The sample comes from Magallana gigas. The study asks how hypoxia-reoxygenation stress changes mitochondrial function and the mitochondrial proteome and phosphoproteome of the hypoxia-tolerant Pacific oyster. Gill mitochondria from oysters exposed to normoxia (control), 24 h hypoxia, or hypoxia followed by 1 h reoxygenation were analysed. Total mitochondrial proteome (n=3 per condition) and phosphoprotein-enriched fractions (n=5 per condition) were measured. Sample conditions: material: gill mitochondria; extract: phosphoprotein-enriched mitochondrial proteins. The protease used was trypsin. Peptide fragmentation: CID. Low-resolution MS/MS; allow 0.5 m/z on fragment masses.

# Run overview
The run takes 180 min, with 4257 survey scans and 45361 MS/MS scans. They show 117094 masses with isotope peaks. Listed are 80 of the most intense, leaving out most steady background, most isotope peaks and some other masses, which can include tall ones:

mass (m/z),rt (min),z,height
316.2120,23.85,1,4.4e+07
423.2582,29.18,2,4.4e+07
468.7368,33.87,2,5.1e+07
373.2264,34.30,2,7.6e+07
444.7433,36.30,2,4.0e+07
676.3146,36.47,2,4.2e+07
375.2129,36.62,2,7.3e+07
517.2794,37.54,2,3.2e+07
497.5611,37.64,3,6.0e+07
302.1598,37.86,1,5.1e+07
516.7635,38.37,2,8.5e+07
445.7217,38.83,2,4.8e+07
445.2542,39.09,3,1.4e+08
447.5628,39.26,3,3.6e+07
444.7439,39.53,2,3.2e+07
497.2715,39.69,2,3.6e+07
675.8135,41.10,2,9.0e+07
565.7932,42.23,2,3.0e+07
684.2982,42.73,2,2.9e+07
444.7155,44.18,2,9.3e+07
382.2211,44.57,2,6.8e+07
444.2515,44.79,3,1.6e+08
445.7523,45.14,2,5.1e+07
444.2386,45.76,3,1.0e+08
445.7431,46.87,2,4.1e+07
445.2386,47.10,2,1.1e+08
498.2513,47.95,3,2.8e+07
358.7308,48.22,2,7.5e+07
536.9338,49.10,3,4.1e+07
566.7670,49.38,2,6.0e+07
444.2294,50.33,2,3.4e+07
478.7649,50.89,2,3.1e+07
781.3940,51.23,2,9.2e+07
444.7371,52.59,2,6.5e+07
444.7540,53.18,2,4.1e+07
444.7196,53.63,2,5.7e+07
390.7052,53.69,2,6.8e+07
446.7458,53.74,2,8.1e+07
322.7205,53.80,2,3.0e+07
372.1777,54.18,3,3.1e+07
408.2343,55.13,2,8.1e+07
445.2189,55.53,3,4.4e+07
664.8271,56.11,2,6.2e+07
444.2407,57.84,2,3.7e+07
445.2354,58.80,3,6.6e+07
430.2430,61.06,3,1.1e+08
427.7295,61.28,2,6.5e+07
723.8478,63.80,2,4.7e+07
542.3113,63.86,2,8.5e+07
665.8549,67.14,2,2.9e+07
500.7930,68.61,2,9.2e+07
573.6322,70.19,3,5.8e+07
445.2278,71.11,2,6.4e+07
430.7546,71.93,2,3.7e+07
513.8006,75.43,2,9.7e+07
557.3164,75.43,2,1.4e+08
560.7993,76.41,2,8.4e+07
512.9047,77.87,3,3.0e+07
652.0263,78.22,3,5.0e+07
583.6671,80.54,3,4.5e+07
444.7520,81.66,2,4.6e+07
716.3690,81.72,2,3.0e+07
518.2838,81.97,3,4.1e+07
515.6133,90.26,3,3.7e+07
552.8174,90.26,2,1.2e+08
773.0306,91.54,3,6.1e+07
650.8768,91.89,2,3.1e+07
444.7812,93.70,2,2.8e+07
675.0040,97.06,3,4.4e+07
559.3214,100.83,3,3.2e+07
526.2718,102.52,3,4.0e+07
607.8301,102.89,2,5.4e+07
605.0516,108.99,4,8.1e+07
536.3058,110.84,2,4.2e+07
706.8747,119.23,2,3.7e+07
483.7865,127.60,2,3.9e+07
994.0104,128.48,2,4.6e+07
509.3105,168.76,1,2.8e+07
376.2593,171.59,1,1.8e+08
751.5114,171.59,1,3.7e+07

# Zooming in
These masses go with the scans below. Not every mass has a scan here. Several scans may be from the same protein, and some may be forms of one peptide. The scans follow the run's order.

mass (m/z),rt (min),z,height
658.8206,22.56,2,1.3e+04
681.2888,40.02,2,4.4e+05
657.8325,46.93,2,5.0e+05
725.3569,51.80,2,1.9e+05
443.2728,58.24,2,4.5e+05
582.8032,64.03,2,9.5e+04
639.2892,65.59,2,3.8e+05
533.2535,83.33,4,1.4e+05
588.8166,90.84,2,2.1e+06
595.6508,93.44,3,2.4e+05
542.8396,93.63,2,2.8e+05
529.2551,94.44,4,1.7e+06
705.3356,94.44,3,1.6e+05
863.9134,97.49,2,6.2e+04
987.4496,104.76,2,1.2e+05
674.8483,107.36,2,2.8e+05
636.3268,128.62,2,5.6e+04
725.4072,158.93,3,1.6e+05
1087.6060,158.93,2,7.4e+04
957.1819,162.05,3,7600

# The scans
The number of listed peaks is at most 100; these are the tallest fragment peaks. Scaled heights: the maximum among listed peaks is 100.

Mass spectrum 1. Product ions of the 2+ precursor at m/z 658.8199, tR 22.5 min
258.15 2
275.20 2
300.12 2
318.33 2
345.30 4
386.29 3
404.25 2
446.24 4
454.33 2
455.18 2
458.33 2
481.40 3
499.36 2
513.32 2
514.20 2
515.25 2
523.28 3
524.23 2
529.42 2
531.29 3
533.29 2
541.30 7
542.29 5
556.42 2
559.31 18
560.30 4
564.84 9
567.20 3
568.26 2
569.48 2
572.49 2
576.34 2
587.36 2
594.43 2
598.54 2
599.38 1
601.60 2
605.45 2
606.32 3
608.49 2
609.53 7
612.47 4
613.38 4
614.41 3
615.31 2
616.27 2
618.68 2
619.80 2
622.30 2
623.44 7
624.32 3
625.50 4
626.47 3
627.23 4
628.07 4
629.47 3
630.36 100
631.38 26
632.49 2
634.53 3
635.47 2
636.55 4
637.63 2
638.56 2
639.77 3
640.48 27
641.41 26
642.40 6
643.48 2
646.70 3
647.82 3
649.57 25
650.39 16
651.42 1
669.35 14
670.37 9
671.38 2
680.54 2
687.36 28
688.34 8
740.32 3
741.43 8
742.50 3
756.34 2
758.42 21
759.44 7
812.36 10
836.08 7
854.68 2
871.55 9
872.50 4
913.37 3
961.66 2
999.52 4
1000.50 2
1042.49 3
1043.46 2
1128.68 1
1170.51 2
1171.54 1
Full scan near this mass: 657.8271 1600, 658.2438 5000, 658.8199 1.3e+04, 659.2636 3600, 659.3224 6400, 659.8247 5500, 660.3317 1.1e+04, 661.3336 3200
Ranking:
#1 TSEQLQPEEQK | confident
Source protein: Uncharacterized protein (A0A8W8JJY3, Magallana gigas)
Explained peaks: 258.15 is y(2)-NH3, 300.12 is b(3)-H2O, 386.29 is y(3)-H2O, 446.24 is b(4), 531.29 is a(5), 541.30 is b(5)-H2O, 559.31 is b(5), 560.30 is b(5) isotope, 564.84 is y(9)^2, 613.38 is y(5)-NH3, 630.36 is y(5), 631.38 is y(5) isotope, 669.35 is b(6)-H2O, 687.36 is b(6), 688.34 is b(6) isotope, 740.32 is y(6)-H2O, 741.43 is y(6)-NH3, 742.50 is y(6)-NH3 isotope, 758.42 is y(6), 759.44 is y(6) isotope, 871.55 is y(7), 872.50 is y(7) isotope, 913.37 is b(8), 999.52 is y(8), 1000.50 is y(8) isotope, 1042.49 is b(9), 1043.46 is b(9) isotope

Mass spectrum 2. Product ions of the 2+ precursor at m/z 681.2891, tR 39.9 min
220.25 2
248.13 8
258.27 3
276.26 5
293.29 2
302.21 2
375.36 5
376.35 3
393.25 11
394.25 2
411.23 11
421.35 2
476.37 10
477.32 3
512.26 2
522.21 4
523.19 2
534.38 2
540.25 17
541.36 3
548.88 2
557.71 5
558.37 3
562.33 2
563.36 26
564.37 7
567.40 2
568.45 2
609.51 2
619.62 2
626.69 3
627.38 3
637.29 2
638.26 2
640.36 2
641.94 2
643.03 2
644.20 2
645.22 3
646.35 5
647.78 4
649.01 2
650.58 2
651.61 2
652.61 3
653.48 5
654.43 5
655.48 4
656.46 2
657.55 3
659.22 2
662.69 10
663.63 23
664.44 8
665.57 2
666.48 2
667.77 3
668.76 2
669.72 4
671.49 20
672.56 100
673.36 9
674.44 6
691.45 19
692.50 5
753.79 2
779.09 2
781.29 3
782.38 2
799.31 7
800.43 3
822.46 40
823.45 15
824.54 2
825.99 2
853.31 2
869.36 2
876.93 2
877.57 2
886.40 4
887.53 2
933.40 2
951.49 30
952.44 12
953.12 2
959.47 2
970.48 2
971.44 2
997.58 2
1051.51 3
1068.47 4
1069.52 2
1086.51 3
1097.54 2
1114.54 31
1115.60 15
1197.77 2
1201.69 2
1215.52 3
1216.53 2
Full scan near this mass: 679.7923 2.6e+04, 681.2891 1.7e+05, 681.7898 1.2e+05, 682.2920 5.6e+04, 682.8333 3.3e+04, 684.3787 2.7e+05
Ranking:
#1 C(cam)SYEMQSTVEK | confident
Source protein: Dynamin-type G domain-containing protein (A0A8W8K731, Magallana gigas)
Explained peaks: 248.13 is b(2), 258.27 is y(2)-H2O, 276.26 is y(2), 375.36 is y(3), 393.25 is b(3)-H2O, 394.25 is b(3)-H2O isotope, 411.23 is b(3), 476.37 is y(4), 477.32 is y(4) isotope, 512.26 is a(4), 522.21 is b(4)-H2O, 540.25 is b(4), 541.36 is b(4) isotope, 563.36 is y(5), 564.37 is y(5) isotope, 672.56 is parent-H2O^2, 691.45 is y(6), 692.50 is y(6) isotope, 781.29 is b(6)-H2O, 799.31 is b(6), 800.43 is b(6) isotope, 822.46 is y(7), 823.45 is y(7) isotope, 869.36 is b(7)-NH3, 886.40 is b(7), 887.53 is b(7) isotope, 933.40 is y(8)-H2O, 951.49 is y(8), 952.44 is y(8) isotope, 1068.47 is b(9)-H2O, 1086.51 is b(9), 1114.54 is y(9), 1115.60 is y(9) isotope, 1201.69 is y(10), 1215.52 is b(10), 1216.53 is b(10) isotope

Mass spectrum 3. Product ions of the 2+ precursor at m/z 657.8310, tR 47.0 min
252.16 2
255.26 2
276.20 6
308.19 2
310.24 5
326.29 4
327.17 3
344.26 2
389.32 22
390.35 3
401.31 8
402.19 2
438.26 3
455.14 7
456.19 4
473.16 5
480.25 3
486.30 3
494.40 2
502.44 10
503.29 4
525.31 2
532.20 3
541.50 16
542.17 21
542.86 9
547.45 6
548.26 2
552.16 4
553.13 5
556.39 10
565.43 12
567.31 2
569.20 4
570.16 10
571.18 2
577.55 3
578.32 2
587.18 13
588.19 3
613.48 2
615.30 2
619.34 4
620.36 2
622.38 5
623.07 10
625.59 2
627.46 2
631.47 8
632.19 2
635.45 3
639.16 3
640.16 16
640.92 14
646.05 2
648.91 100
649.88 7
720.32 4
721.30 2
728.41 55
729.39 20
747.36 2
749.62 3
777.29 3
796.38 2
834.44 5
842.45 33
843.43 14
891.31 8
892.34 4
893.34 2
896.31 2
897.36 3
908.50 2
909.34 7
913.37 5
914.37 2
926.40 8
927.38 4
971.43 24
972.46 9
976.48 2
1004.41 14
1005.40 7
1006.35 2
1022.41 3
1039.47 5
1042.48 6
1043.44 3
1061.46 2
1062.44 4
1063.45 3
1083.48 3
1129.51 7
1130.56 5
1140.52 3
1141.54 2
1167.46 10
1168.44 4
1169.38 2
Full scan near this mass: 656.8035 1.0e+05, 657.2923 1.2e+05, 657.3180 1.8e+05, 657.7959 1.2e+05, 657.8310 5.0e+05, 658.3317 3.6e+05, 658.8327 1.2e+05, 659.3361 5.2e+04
Ranking:
#1 ANSAENPEILTR | probable
Source protein: Ndr family protein (A0A8W8J417, Magallana gigas)
Explained peaks: 276.20 is y(2), 344.26 is b(4), 389.32 is y(3), 390.35 is y(3) isotope, 455.14 is b(5)-H2O, 473.16 is b(5), 502.44 is y(4), 503.29 is y(4) isotope, 556.39 is y(10)-H2O^2, 565.43 is y(10)^2, 569.20 is b(6)-H2O, 570.16 is b(6)-NH3, 571.18 is b(6)-NH3 isotope, 587.18 is b(6), 588.19 is b(6) isotope, 631.47 is y(5), 648.91 is parent-H2O^2, 728.41 is y(6), 729.39 is y(6) isotope, 796.38 is b(8)-NH3, 842.45 is y(7), 843.43 is y(7) isotope, 909.34 is b(9)-NH3, 926.40 is b(9), 927.38 is b(9) isotope, 971.43 is y(8), 972.46 is y(8) isotope, 1022.41 is b(10)-NH3, 1039.47 is b(10), 1042.48 is y(9), 1043.44 is y(9) isotope, 1129.51 is y(10), 1130.56 is y(10) isotope, 1140.52 is b(11), 1141.54 is b(11) isotope

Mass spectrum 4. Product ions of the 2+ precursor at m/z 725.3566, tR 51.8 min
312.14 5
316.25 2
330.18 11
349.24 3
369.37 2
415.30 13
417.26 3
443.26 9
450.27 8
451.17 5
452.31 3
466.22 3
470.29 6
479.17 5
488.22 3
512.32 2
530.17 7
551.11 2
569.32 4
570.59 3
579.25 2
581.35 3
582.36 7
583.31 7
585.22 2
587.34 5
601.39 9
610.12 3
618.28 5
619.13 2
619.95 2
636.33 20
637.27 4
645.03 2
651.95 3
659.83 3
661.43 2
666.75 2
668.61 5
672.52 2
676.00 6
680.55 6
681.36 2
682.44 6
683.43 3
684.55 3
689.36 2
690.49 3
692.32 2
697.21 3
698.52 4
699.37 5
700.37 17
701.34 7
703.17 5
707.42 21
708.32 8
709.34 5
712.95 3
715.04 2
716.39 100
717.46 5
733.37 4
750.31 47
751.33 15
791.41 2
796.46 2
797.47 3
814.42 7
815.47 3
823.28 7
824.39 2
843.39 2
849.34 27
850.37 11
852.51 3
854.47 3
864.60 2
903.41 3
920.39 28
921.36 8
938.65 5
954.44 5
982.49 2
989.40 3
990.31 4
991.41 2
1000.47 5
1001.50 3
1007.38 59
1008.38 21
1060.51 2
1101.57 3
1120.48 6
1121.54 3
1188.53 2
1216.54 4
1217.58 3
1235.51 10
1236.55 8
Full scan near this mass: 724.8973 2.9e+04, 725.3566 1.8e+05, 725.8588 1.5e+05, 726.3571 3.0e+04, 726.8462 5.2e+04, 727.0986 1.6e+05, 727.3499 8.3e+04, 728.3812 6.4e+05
Ranking:
#1 LTDISAVNGETDSK | confident
Source protein: Tyrosine-protein kinase (A0A8W8L0R2, Magallana gigas)
Explained peaks: 312.14 is b(3)-H2O, 330.18 is b(3), 349.24 is y(3), 415.30 is a(4), 443.26 is b(4), 450.27 is y(4), 512.32 is b(5)-H2O, 530.17 is b(5), 579.25 is y(5), 601.39 is b(6), 636.33 is y(6), 637.27 is y(6) isotope, 682.44 is b(7)-H2O, 683.43 is b(7)-H2O isotope, 700.37 is b(7), 701.34 is b(7) isotope, 716.39 is parent-H2O^2, 750.31 is y(7), 751.33 is y(7) isotope, 796.46 is b(8)-H2O, 797.47 is b(8)-NH3, 814.42 is b(8), 815.47 is b(8) isotope, 849.34 is y(8), 850.37 is y(8) isotope, 854.47 is b(9)-NH3, 903.41 is y(9)-NH3, 920.39 is y(9), 921.36 is y(9) isotope, 982.49 is b(10)-H2O, 989.40 is y(10)-H2O, 1000.47 is b(10), 1001.50 is b(10) isotope, 1007.38 is y(10), 1008.38 is y(10) isotope, 1101.57 is b(11), 1120.48 is y(11), 1121.54 is y(11) isotope, 1216.54 is b(12), 1235.51 is y(12), 1236.55 is y(12) isotope

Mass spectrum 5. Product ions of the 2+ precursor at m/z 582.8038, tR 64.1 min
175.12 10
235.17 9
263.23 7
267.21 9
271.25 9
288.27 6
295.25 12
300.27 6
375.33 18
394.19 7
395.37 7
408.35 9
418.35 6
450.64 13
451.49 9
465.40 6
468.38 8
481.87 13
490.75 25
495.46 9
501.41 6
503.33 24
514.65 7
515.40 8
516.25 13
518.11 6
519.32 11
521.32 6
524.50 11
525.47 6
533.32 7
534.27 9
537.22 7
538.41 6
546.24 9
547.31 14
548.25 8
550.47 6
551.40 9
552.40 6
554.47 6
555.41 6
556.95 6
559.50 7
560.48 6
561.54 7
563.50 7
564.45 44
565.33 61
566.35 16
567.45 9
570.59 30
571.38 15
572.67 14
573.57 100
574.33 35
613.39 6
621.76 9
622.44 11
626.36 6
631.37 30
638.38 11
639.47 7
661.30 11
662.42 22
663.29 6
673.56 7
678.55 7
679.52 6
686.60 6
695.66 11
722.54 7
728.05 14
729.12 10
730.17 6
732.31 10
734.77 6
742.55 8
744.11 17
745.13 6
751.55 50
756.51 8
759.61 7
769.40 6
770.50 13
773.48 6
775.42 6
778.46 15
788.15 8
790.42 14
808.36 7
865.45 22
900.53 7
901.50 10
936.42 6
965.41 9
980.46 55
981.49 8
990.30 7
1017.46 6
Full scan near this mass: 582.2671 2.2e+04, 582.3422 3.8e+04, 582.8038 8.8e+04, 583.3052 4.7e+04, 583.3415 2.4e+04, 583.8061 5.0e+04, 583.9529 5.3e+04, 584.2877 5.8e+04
Ranking:
#1 AIN(deam)SFQQSLR | confident
Source protein: Ndr family protein (A0A8W8J417, Magallana gigas)
Explained peaks: 175.12 is y(1), 271.25 is y(2)-NH3, 288.27 is y(2), 300.27 is b(3), 375.33 is y(3), 490.75 is y(8)^2, 503.33 is y(4), 516.25 is b(5)-H2O, 534.27 is b(5), 547.31 is y(9)^2, 573.57 is parent-H2O^2, 613.39 is y(5)-H2O, 631.37 is y(5), 662.42 is b(6), 663.29 is b(6) isotope, 778.46 is y(6), 790.42 is b(7), 865.45 is y(7), 980.46 is y(8), 981.49 is y(8) isotope

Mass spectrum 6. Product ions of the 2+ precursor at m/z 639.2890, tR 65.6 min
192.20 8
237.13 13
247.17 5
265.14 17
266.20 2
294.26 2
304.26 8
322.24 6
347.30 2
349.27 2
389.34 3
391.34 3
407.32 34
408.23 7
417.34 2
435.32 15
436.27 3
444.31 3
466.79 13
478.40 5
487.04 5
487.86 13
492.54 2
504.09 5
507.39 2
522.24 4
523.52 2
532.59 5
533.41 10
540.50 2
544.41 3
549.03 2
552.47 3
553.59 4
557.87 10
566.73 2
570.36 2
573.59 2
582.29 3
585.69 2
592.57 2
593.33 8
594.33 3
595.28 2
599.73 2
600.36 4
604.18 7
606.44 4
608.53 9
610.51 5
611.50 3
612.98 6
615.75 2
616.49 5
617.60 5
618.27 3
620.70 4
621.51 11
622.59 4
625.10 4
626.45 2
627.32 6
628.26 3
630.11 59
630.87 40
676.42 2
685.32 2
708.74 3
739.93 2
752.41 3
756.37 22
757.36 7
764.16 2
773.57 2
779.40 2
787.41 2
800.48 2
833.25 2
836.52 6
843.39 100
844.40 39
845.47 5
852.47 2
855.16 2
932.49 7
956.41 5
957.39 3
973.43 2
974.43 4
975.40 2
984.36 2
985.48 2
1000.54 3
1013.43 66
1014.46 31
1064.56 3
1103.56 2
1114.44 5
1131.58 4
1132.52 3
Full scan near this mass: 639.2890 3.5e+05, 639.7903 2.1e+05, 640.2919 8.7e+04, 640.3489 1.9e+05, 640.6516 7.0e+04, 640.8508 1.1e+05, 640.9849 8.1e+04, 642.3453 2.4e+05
Ranking:
#1 YTGISYDEAMK | confident
Source protein: Alanine--glyoxylate aminotransferase 2, mitochondrial (A0A8W8K423, Magallana gigas)
Explained peaks: 237.13 is a(2), 247.17 is b(2)-H2O, 265.14 is b(2), 294.26 is a(3), 304.26 is b(3)-H2O, 322.24 is b(3), 349.27 is y(3), 407.32 is a(4), 417.34 is b(4)-H2O, 435.32 is b(4), 436.27 is b(4) isotope, 478.40 is y(4), 522.24 is b(5), 557.87 is y(10)^2, 593.33 is y(5), 594.33 is y(5) isotope, 630.11 is parent-H2O^2, 685.32 is b(6), 756.37 is y(6), 757.36 is y(6) isotope, 800.48 is b(7), 843.39 is y(7), 844.40 is y(7) isotope, 956.41 is y(8), 957.39 is y(8) isotope, 1000.54 is b(9), 1013.43 is y(9), 1014.46 is y(9) isotope, 1131.58 is b(10), 1132.52 is b(10) isotope

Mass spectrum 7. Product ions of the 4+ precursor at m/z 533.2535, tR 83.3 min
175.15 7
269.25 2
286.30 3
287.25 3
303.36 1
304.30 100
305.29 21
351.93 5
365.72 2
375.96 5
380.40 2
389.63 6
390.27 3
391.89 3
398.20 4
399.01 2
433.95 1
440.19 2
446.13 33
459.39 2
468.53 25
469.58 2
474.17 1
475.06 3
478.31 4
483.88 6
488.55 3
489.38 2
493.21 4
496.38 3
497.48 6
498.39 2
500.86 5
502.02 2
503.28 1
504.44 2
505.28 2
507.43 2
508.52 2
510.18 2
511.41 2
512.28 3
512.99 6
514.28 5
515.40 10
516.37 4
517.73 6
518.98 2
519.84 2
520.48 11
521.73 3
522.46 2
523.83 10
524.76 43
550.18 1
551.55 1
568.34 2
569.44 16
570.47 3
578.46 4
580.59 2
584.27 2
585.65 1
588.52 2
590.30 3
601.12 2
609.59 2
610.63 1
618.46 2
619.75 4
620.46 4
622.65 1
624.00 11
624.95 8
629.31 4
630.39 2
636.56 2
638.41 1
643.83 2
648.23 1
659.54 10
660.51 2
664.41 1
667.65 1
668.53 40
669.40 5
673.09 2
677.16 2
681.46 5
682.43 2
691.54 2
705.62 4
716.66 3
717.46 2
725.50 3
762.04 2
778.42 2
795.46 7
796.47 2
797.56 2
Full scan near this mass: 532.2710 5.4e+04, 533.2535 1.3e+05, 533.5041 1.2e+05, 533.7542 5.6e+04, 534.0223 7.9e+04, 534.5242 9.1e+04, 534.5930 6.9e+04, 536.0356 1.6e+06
Ranking:
#1 LEHLGMNPTAEAYLMM(ox)HR | possible
#2 LEHLGMNPTAEAYLM(ox)MHR | possible
The peaks do not settle the modification site.
Source protein: Ndr family protein (A0A8W8J417, Magallana gigas)
Explained peaks for the first candidate: 175.15 is y(1), 380.40 is b(3), 446.13 is y(11)^3, 493.21 is b(4), 523.83 is b(10)-H2O^2, 569.44 is y(9)^2, 590.30 is y(4), 624.00 is b(12)-H2O^2, 659.54 is y(11)-H2O^2, 668.53 is y(11)^2, 681.46 is b(6), 682.43 is b(6) isotope, 795.46 is b(7), 796.47 is b(7) isotope

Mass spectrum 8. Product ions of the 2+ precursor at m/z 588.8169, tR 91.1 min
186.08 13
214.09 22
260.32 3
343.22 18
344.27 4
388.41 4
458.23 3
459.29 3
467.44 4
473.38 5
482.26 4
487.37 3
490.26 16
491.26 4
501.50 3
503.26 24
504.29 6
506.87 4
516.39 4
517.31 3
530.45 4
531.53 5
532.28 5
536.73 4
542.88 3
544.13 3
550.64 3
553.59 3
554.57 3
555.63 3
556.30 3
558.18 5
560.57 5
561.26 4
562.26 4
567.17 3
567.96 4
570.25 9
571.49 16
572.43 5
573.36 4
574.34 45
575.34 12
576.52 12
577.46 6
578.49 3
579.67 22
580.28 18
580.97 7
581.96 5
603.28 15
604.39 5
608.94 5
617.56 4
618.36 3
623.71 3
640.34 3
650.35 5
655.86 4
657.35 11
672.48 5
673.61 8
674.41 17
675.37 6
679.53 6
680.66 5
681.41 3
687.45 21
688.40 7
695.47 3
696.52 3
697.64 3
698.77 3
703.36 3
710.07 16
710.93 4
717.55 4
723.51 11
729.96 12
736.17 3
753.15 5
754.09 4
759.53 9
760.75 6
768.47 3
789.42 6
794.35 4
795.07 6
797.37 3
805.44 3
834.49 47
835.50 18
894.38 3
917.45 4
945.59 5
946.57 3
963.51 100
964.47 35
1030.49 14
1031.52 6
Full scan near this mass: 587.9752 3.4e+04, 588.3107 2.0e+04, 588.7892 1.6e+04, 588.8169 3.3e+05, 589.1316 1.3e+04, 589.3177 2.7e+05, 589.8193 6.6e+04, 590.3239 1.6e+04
Ranking:
#1 NVEFLADQLK | confident
Source protein: Dynamin-type G domain-containing protein (A0A8W8K731, Magallana gigas)
Explained peaks: 186.08 is a(2), 214.09 is b(2), 260.32 is y(2), 343.22 is b(3), 388.41 is y(3), 490.26 is b(4), 491.26 is b(4) isotope, 503.26 is y(4), 504.29 is y(4) isotope, 556.30 is y(5)-H2O, 574.34 is y(5), 575.34 is y(5) isotope, 579.67 is parent-H2O^2, 603.28 is b(5), 604.39 is b(5) isotope, 657.35 is b(6)-NH3, 674.41 is b(6), 675.37 is b(6) isotope, 687.45 is y(6), 688.40 is y(6) isotope, 789.42 is b(7), 834.49 is y(7), 835.50 is y(7) isotope, 917.45 is b(8), 945.59 is y(8)-H2O, 963.51 is y(8), 964.47 is y(8) isotope, 1030.49 is b(9), 1031.52 is b(9) isotope

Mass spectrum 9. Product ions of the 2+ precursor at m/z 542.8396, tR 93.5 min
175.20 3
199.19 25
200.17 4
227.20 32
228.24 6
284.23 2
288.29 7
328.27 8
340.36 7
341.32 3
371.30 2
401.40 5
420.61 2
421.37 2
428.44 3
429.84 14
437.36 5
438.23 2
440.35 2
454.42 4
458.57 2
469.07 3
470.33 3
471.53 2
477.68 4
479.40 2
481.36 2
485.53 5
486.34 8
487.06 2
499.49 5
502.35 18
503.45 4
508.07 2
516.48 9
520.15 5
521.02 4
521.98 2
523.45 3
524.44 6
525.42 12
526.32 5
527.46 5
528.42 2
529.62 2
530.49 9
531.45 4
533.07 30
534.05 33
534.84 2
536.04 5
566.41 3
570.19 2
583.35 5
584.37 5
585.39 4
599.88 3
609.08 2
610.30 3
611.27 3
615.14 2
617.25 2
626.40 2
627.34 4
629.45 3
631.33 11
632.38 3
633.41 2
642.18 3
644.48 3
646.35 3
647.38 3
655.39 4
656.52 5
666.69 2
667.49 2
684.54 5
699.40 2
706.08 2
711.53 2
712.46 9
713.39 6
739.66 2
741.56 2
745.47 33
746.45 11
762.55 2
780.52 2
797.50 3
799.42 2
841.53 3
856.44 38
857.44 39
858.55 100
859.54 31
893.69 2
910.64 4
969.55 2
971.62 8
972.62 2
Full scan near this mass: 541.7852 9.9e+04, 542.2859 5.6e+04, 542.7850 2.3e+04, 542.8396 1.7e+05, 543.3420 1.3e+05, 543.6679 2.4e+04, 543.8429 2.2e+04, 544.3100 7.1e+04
Ranking:
#1 ILLNETLLR | confident
Source protein: Uncharacterized protein (A0A8W8JJY3, Magallana gigas)
Explained peaks: 175.20 is y(1), 199.19 is a(2), 227.20 is b(2), 288.29 is y(2), 340.36 is b(3), 401.40 is y(3), 429.84 is y(7)^2, 437.36 is b(4)-NH3, 454.42 is b(4), 502.35 is y(4), 503.45 is y(4) isotope, 534.05 is parent-H2O^2, 566.41 is b(5)-NH3, 583.35 is b(5), 631.33 is y(5), 632.38 is y(5) isotope, 667.49 is b(6)-NH3, 745.47 is y(6), 746.45 is y(6) isotope, 780.52 is b(7)-NH3, 797.50 is b(7), 841.53 is y(7)-NH3, 858.55 is y(7), 859.54 is y(7) isotope, 910.64 is b(8), 971.62 is y(8), 972.62 is y(8) isotope

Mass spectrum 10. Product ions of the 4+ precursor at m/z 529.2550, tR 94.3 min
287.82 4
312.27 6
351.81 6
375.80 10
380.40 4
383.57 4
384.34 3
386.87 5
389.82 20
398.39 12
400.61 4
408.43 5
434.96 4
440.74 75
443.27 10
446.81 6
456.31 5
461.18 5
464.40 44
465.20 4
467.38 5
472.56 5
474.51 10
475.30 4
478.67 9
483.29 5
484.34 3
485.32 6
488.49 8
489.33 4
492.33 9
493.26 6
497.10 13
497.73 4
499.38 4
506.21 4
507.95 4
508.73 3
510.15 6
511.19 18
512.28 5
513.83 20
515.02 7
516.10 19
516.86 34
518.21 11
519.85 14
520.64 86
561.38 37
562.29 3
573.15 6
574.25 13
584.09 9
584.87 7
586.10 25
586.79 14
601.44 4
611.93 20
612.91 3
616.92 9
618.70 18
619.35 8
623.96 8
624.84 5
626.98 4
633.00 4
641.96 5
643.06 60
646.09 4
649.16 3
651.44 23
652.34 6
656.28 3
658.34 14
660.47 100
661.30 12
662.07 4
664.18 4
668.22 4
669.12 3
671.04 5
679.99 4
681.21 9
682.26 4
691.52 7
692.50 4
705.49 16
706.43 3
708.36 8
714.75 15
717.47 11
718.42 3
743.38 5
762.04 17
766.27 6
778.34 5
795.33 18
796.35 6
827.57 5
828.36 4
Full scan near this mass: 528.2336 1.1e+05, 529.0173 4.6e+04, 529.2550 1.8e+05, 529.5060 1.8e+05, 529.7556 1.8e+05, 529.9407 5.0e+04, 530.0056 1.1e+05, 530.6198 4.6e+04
Ranking:
#1 LEHLGMNPTAEAYLMMHR | confident
Source protein: Ndr family protein (A0A8W8J417, Magallana gigas)
Explained peaks: 312.27 is y(2), 398.39 is b(7)^2, 440.74 is y(11)^3, 443.27 is y(3), 497.10 is b(9)^2, 561.38 is y(9)^2, 574.25 is y(4), 611.93 is y(10)^2, 623.96 is b(12)-H2O^2, 660.47 is y(11)^2, 681.21 is b(6), 682.26 is b(6) isotope, 705.49 is b(13)-H2O^2, 717.47 is y(12)^2, 762.04 is b(14)-H2O^2, 795.33 is b(7), 796.35 is b(7) isotope

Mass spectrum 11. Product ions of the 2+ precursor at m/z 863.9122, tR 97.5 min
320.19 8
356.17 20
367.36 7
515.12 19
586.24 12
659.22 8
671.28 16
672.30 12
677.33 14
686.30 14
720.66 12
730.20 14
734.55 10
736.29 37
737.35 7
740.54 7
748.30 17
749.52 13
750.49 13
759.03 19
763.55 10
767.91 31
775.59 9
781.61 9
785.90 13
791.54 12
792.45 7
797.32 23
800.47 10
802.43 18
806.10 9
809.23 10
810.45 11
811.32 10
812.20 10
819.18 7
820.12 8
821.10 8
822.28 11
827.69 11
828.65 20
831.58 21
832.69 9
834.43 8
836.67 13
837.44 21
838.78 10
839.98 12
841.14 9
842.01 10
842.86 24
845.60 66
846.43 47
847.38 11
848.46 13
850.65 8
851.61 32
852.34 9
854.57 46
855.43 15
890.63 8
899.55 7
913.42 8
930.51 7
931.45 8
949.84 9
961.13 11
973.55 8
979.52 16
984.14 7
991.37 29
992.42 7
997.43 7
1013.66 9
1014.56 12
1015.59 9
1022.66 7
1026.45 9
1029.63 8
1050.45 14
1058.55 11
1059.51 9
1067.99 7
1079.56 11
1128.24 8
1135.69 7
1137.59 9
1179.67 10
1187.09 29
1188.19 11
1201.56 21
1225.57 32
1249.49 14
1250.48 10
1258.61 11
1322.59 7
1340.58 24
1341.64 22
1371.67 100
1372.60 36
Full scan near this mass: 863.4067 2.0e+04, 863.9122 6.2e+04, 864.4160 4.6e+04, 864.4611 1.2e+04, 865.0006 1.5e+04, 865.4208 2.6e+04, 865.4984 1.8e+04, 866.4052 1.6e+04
Ranking:
#1 SLSMEEADKPLGIYSS | confident
Source protein: Ndr family protein (A0A8W8J417, Magallana gigas)
Explained peaks: 356.17 is y(3), 659.22 is b(6)-H2O, 677.33 is b(6), 730.20 is b(7)-H2O, 736.29 is y(7), 737.35 is y(7) isotope, 748.30 is b(7), 767.91 is b(14)^2, 854.57 is parent-H2O^2, 973.55 is b(9)-H2O, 979.52 is y(9), 991.37 is b(9), 992.42 is b(9) isotope, 1050.45 is y(10), 1179.67 is y(11), 1201.56 is b(11), 1258.61 is b(12), 1371.67 is b(13), 1372.60 is b(13) isotope

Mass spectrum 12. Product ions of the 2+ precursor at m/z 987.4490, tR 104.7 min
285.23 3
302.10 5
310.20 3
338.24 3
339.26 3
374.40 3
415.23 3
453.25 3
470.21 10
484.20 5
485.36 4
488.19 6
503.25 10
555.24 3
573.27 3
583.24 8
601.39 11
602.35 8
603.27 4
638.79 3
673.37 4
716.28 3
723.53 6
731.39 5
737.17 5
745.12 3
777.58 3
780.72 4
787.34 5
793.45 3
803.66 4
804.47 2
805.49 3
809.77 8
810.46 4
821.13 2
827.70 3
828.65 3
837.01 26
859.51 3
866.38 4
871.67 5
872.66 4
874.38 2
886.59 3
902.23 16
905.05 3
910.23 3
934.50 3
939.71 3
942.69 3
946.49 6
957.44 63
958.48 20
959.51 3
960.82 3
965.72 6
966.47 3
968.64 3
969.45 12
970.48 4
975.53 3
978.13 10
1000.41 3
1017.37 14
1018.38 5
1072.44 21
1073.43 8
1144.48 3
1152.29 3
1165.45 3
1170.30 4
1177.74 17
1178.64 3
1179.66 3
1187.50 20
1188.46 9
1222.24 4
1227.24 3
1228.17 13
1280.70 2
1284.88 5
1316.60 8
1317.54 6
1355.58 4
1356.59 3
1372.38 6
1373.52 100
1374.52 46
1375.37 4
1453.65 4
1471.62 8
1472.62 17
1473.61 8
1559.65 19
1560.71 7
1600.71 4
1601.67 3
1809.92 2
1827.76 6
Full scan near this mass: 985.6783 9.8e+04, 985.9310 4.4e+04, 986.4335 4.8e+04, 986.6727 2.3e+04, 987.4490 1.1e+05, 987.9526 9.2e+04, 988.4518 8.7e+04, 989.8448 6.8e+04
Ranking:
#1 WDISVGEDDPEEVEQVK | confident
Source protein: Dynamin-type G domain-containing protein (A0A8W8K731, Magallana gigas)
Explained peaks: 302.10 is b(2), 415.23 is b(3), 470.21 is y(8)-H2O^2, 484.20 is b(4)-H2O, 503.25 is y(4), 573.27 is a(5), 583.24 is b(5)-H2O, 601.39 is b(5), 602.35 is y(5), 731.39 is y(6), 787.34 is b(7), 837.01 is y(15)^2, 874.38 is a(8), 902.23 is b(8), 957.44 is y(8), 958.48 is y(8) isotope, 978.13 is parent-H2O^2, 1017.37 is b(9), 1018.38 is b(9) isotope, 1072.44 is y(9), 1073.43 is y(9) isotope, 1187.50 is y(10), 1188.46 is y(10) isotope, 1316.60 is y(11), 1317.54 is y(11) isotope, 1355.58 is y(12)-H2O, 1373.52 is y(12), 1374.52 is y(12) isotope, 1453.65 is b(13)-H2O, 1471.62 is b(13), 1472.62 is y(13), 1473.61 is y(13) isotope, 1559.65 is y(14), 1560.71 is y(14) isotope, 1600.71 is b(14), 1601.67 is b(14) isotope, 1827.76 is b(16)

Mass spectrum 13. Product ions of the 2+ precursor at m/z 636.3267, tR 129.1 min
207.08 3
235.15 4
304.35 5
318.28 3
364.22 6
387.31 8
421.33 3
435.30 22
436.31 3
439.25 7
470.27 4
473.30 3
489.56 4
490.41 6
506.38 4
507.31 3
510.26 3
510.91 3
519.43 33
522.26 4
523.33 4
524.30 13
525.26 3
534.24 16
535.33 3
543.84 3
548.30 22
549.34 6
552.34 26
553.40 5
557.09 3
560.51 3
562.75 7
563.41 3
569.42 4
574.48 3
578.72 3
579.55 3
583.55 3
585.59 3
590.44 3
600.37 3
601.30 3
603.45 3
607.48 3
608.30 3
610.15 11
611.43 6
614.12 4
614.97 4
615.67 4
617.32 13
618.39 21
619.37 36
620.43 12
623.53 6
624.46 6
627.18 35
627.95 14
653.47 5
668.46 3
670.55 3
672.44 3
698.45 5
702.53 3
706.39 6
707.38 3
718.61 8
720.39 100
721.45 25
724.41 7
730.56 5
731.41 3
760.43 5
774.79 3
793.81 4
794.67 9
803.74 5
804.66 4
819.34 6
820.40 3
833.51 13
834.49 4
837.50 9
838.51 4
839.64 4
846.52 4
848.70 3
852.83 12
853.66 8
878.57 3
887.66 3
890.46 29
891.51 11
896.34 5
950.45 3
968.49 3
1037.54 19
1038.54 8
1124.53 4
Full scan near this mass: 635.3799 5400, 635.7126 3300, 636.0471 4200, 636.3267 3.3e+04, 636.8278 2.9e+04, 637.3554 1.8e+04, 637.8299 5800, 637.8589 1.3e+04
Ranking:
#1 FSFGITALMER | confident
Source protein: Dynamin-type G domain-containing protein (A0A8W8K731, Magallana gigas)
Explained peaks: 207.08 is a(2), 235.15 is b(2), 364.22 is b(3)-H2O, 435.30 is y(3), 436.31 is y(3) isotope, 439.25 is b(4), 519.43 is y(9)^2, 524.30 is a(5), 534.24 is b(5)-H2O, 535.33 is b(5)-H2O isotope, 548.30 is y(4), 549.34 is y(4) isotope, 552.34 is b(5), 553.40 is b(5) isotope, 619.37 is y(5), 620.43 is y(5) isotope, 627.18 is parent-H2O^2, 653.47 is b(6), 706.39 is b(7)-H2O, 707.38 is b(7)-H2O isotope, 720.39 is y(6), 721.45 is y(6) isotope, 724.41 is b(7), 833.51 is y(7), 834.49 is y(7) isotope, 837.50 is b(8), 838.51 is b(8) isotope, 890.46 is y(8), 891.51 is y(8) isotope, 950.45 is b(9)-H2O, 968.49 is b(9), 1037.54 is y(9), 1038.54 is y(9) isotope, 1124.53 is y(10)

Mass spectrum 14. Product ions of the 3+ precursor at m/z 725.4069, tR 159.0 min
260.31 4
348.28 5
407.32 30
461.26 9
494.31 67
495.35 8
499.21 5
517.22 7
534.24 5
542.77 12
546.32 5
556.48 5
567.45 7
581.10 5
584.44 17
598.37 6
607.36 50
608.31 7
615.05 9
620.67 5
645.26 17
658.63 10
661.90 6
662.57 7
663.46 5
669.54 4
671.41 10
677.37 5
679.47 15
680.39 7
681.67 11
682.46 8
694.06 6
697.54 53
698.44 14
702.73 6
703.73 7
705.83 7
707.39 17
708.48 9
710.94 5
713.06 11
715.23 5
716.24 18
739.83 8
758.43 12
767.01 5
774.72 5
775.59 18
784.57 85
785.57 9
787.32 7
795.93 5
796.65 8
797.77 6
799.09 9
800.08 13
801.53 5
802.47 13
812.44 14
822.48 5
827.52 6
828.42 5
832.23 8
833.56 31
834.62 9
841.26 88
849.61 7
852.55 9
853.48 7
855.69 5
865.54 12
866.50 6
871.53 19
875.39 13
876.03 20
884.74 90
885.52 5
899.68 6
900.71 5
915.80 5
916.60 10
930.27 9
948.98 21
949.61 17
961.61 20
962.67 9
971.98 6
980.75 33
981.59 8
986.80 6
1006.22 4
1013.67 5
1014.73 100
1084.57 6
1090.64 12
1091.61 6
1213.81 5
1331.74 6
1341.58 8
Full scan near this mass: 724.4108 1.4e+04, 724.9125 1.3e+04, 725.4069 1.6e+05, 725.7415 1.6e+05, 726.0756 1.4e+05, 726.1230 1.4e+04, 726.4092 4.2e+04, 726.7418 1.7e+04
Ranking:
#1 TIQQLLDSNAEQLLISFIK | confident
Source protein: Uncharacterized protein (A0A8W8JJY3, Magallana gigas)
Explained peaks: 260.31 is y(2), 407.32 is y(3), 494.31 is y(4), 495.35 is y(4) isotope, 542.77 is b(10)^2, 584.44 is b(5), 607.36 is y(5), 608.31 is y(5) isotope, 671.41 is b(12)^2, 679.47 is b(6)-H2O, 697.54 is b(6), 698.44 is b(6) isotope, 739.83 is y(13)^2, 775.59 is b(14)-H2O^2, 784.57 is b(14)^2, 795.93 is y(14)^2, 812.44 is b(7), 833.56 is y(7), 834.62 is y(7) isotope, 841.26 is b(15)^2, 852.55 is y(15)^2, 871.53 is a(8), 884.74 is b(16)^2, 916.60 is y(16)^2, 948.98 is b(17)-H2O^2, 961.61 is y(8), 962.67 is y(8) isotope, 980.75 is y(17)^2, 1013.67 is b(9), 1014.73 is b(18)^2, 1084.57 is b(10), 1090.64 is y(9), 1091.61 is y(9) isotope, 1341.58 is b(12)

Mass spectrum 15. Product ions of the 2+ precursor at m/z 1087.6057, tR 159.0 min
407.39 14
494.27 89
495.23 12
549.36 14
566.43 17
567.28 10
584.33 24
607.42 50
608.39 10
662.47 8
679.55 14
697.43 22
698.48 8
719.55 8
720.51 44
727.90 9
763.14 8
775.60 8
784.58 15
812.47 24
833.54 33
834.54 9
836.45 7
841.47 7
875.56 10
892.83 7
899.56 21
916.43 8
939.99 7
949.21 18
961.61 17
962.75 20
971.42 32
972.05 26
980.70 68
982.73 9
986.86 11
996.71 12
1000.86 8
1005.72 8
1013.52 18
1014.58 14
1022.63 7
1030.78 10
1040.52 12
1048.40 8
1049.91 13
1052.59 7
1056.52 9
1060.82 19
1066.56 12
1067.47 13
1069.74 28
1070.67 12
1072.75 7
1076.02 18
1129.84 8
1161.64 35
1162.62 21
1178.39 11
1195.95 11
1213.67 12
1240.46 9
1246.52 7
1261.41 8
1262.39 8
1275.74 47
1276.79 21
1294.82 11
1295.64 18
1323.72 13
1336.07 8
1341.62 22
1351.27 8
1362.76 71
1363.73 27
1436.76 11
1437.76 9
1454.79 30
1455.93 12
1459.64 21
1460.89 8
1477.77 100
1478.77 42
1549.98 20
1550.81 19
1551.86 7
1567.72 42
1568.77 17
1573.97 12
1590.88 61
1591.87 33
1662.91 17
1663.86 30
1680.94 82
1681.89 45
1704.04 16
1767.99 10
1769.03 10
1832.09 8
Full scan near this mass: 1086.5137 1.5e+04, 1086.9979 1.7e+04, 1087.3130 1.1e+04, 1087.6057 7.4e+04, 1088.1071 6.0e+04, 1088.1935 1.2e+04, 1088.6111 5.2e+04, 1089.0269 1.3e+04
The same neutral mass as scan 14, in a different charge state and at about the same time. Recurring here: that scan's b(12), y(3), y(4), y(5), y(7), y(8), y(16)^2 and y(17)^2.
Ranking:
#1 TIQQLLDSNAEQLLISFIK | confident
Source protein: Uncharacterized protein (A0A8W8JJY3, Magallana gigas)
Explained peaks: 407.39 is y(3), 494.27 is y(4), 495.23 is y(4) isotope, 584.33 is b(5), 607.42 is y(5), 608.39 is y(5) isotope, 697.43 is b(6), 698.48 is b(6) isotope, 720.51 is y(6), 812.47 is b(7), 833.54 is y(7), 834.54 is y(7) isotope, 899.56 is b(8), 916.43 is y(16)^2, 961.61 is y(8), 980.70 is y(17)^2, 1013.52 is b(9), 1014.58 is b(9) isotope, 1066.56 is b(10)-H2O, 1067.47 is b(10)-NH3, 1072.75 is y(9)-H2O, 1161.64 is y(10), 1162.62 is y(10) isotope, 1213.67 is b(11), 1275.74 is y(11), 1276.79 is y(11) isotope, 1323.72 is b(12)-H2O, 1341.62 is b(12), 1362.76 is y(12), 1363.73 is y(12) isotope, 1436.76 is b(13)-H2O, 1454.79 is b(13), 1455.93 is b(13) isotope, 1477.77 is y(13), 1478.77 is y(13) isotope, 1567.72 is b(14), 1568.77 is b(14) isotope, 1590.88 is y(14), 1591.87 is y(14) isotope, 1662.91 is b(15)-H2O, 1663.86 is b(15)-NH3, 1680.94 is b(15), 1681.89 is b(15) isotope, 1704.04 is y(15), 1767.99 is b(16), 1769.03 is b(16) isotope, 1832.09 is y(16)

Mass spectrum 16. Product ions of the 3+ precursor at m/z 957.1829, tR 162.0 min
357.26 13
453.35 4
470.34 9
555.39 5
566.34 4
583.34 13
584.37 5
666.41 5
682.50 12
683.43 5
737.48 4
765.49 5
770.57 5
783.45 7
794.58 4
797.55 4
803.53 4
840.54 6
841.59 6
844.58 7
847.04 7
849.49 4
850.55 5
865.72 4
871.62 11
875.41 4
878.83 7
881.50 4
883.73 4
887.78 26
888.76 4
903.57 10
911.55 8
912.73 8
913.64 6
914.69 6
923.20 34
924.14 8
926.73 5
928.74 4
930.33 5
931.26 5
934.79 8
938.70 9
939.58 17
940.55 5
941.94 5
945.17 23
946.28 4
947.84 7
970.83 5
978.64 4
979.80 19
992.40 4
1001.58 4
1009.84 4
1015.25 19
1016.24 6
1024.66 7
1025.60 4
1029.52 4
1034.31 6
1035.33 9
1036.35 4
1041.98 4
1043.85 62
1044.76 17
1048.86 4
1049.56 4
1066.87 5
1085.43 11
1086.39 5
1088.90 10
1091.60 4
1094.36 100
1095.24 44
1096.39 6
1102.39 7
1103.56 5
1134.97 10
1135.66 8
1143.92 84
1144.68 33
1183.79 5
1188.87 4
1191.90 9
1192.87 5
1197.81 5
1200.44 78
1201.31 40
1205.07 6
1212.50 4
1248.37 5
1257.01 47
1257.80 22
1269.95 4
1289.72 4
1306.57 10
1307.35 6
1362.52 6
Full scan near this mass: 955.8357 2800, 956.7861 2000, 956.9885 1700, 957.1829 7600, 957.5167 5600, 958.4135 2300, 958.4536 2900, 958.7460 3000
Ranking:
#1 C(cam)PVLLVTGALASFNHTVHTLAGFMLAK with an M+1 precursor | probable
#2 C(cam)PVLLVTGALASFN(deam)HTVHTLAGFMLAK | unlikely
A deamidated peptide is hard to tell from a heavier isotope of the unmodified one.
Source protein: Ndr family protein (A0A8W8J417, Magallana gigas)
Explained peaks for the first candidate: 357.26 is b(3), 470.34 is b(4), 583.34 is b(5), 584.37 is b(5) isotope, 666.41 is y(6), 682.50 is b(6), 683.43 is b(6) isotope, 737.48 is y(7), 770.57 is y(14)^2, 783.45 is b(7), 840.54 is b(8), 850.55 is y(8), 871.62 is y(25)^3, 887.78 is y(16)^2, 903.57 is y(26)^3, 911.55 is b(9), 923.20 is y(17)^2, 979.80 is y(18)^2, 1015.25 is y(19)^2, 1024.66 is b(10), 1025.60 is b(10) isotope, 1043.85 is y(20)^2, 1085.43 is y(21)-H2O^2, 1088.90 is y(10), 1094.36 is y(21)^2, 1134.97 is y(22)-H2O^2, 1143.92 is y(22)^2, 1200.44 is y(23)^2, 1257.01 is y(24)^2, 1306.57 is y(25)^2

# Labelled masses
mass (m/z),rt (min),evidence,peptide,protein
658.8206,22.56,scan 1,TSEQLQPEEQK,Uncharacterized protein (A0A8W8JJY3)
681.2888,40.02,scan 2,C(cam)SYEMQSTVEK,Dynamin-type G domain-containing protein (A0A8W8K731)
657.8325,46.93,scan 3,ANSAENPEILTR,Ndr family protein (A0A8W8J417)
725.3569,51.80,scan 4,LTDISAVNGETDSK,Tyrosine-protein kinase (A0A8W8L0R2)
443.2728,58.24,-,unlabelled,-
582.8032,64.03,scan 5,AIN(deam)SFQQSLR,Ndr family protein (A0A8W8J417)
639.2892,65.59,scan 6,YTGISYDEAMK,"Alanine--glyoxylate aminotransferase 2, mitochondrial (A0A8W8K423)"
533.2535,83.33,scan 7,LEHLGMNPTAEAYLMM(ox)HR (site uncertain),Ndr family protein (A0A8W8J417)
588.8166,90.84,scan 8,NVEFLADQLK,Dynamin-type G domain-containing protein (A0A8W8K731)
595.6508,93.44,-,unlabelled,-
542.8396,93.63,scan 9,ILLNETLLR,Uncharacterized protein (A0A8W8JJY3)
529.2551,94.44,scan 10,LEHLGMNPTAEAYLMMHR,Ndr family protein (A0A8W8J417)
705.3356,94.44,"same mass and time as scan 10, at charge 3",LEHLGMNPTAEAYLMMHR,Ndr family protein (A0A8W8J417)
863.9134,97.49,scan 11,SLSMEEADKPLGIYSS,Ndr family protein (A0A8W8J417)
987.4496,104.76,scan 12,WDISVGEDDPEEVEQVK,Dynamin-type G domain-containing protein (A0A8W8K731)
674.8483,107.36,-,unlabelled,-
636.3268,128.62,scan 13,FSFGITALMER,Dynamin-type G domain-containing protein (A0A8W8K731)
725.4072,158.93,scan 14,TIQQLLDSNAEQLLISFIK,Uncharacterized protein (A0A8W8JJY3)
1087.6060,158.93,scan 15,TIQQLLDSNAEQLLISFIK,Uncharacterized protein (A0A8W8JJY3)
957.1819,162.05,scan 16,C(cam)PVLLVTGALASFNHTVHTLAGFMLAK with an M+1 precursor,Ndr family protein (A0A8W8J417)

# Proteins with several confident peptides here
- Scans 1, 9, 14 and 15: 3 peptides of Uncharacterized protein (A0A8W8JJY3, Magallana gigas). These scans cover residues 299-309, 390-408 and 483-491 of its 656 residues.
- Scans 2, 8, 12 and 13: 4 peptides of Dynamin-type G domain-containing protein (A0A8W8K731, Magallana gigas). These scans cover residues 253-269, 276-285, 505-515 and 568-578 of its 768 residues.
- Scans 3, 5, 7, 10, 11 and 16: 5 peptides of Ndr family protein (A0A8W8J417, Magallana gigas). These scans cover residues 154-171, 187-196, 226-252, 302-313 and 317-332 of its 358 residues.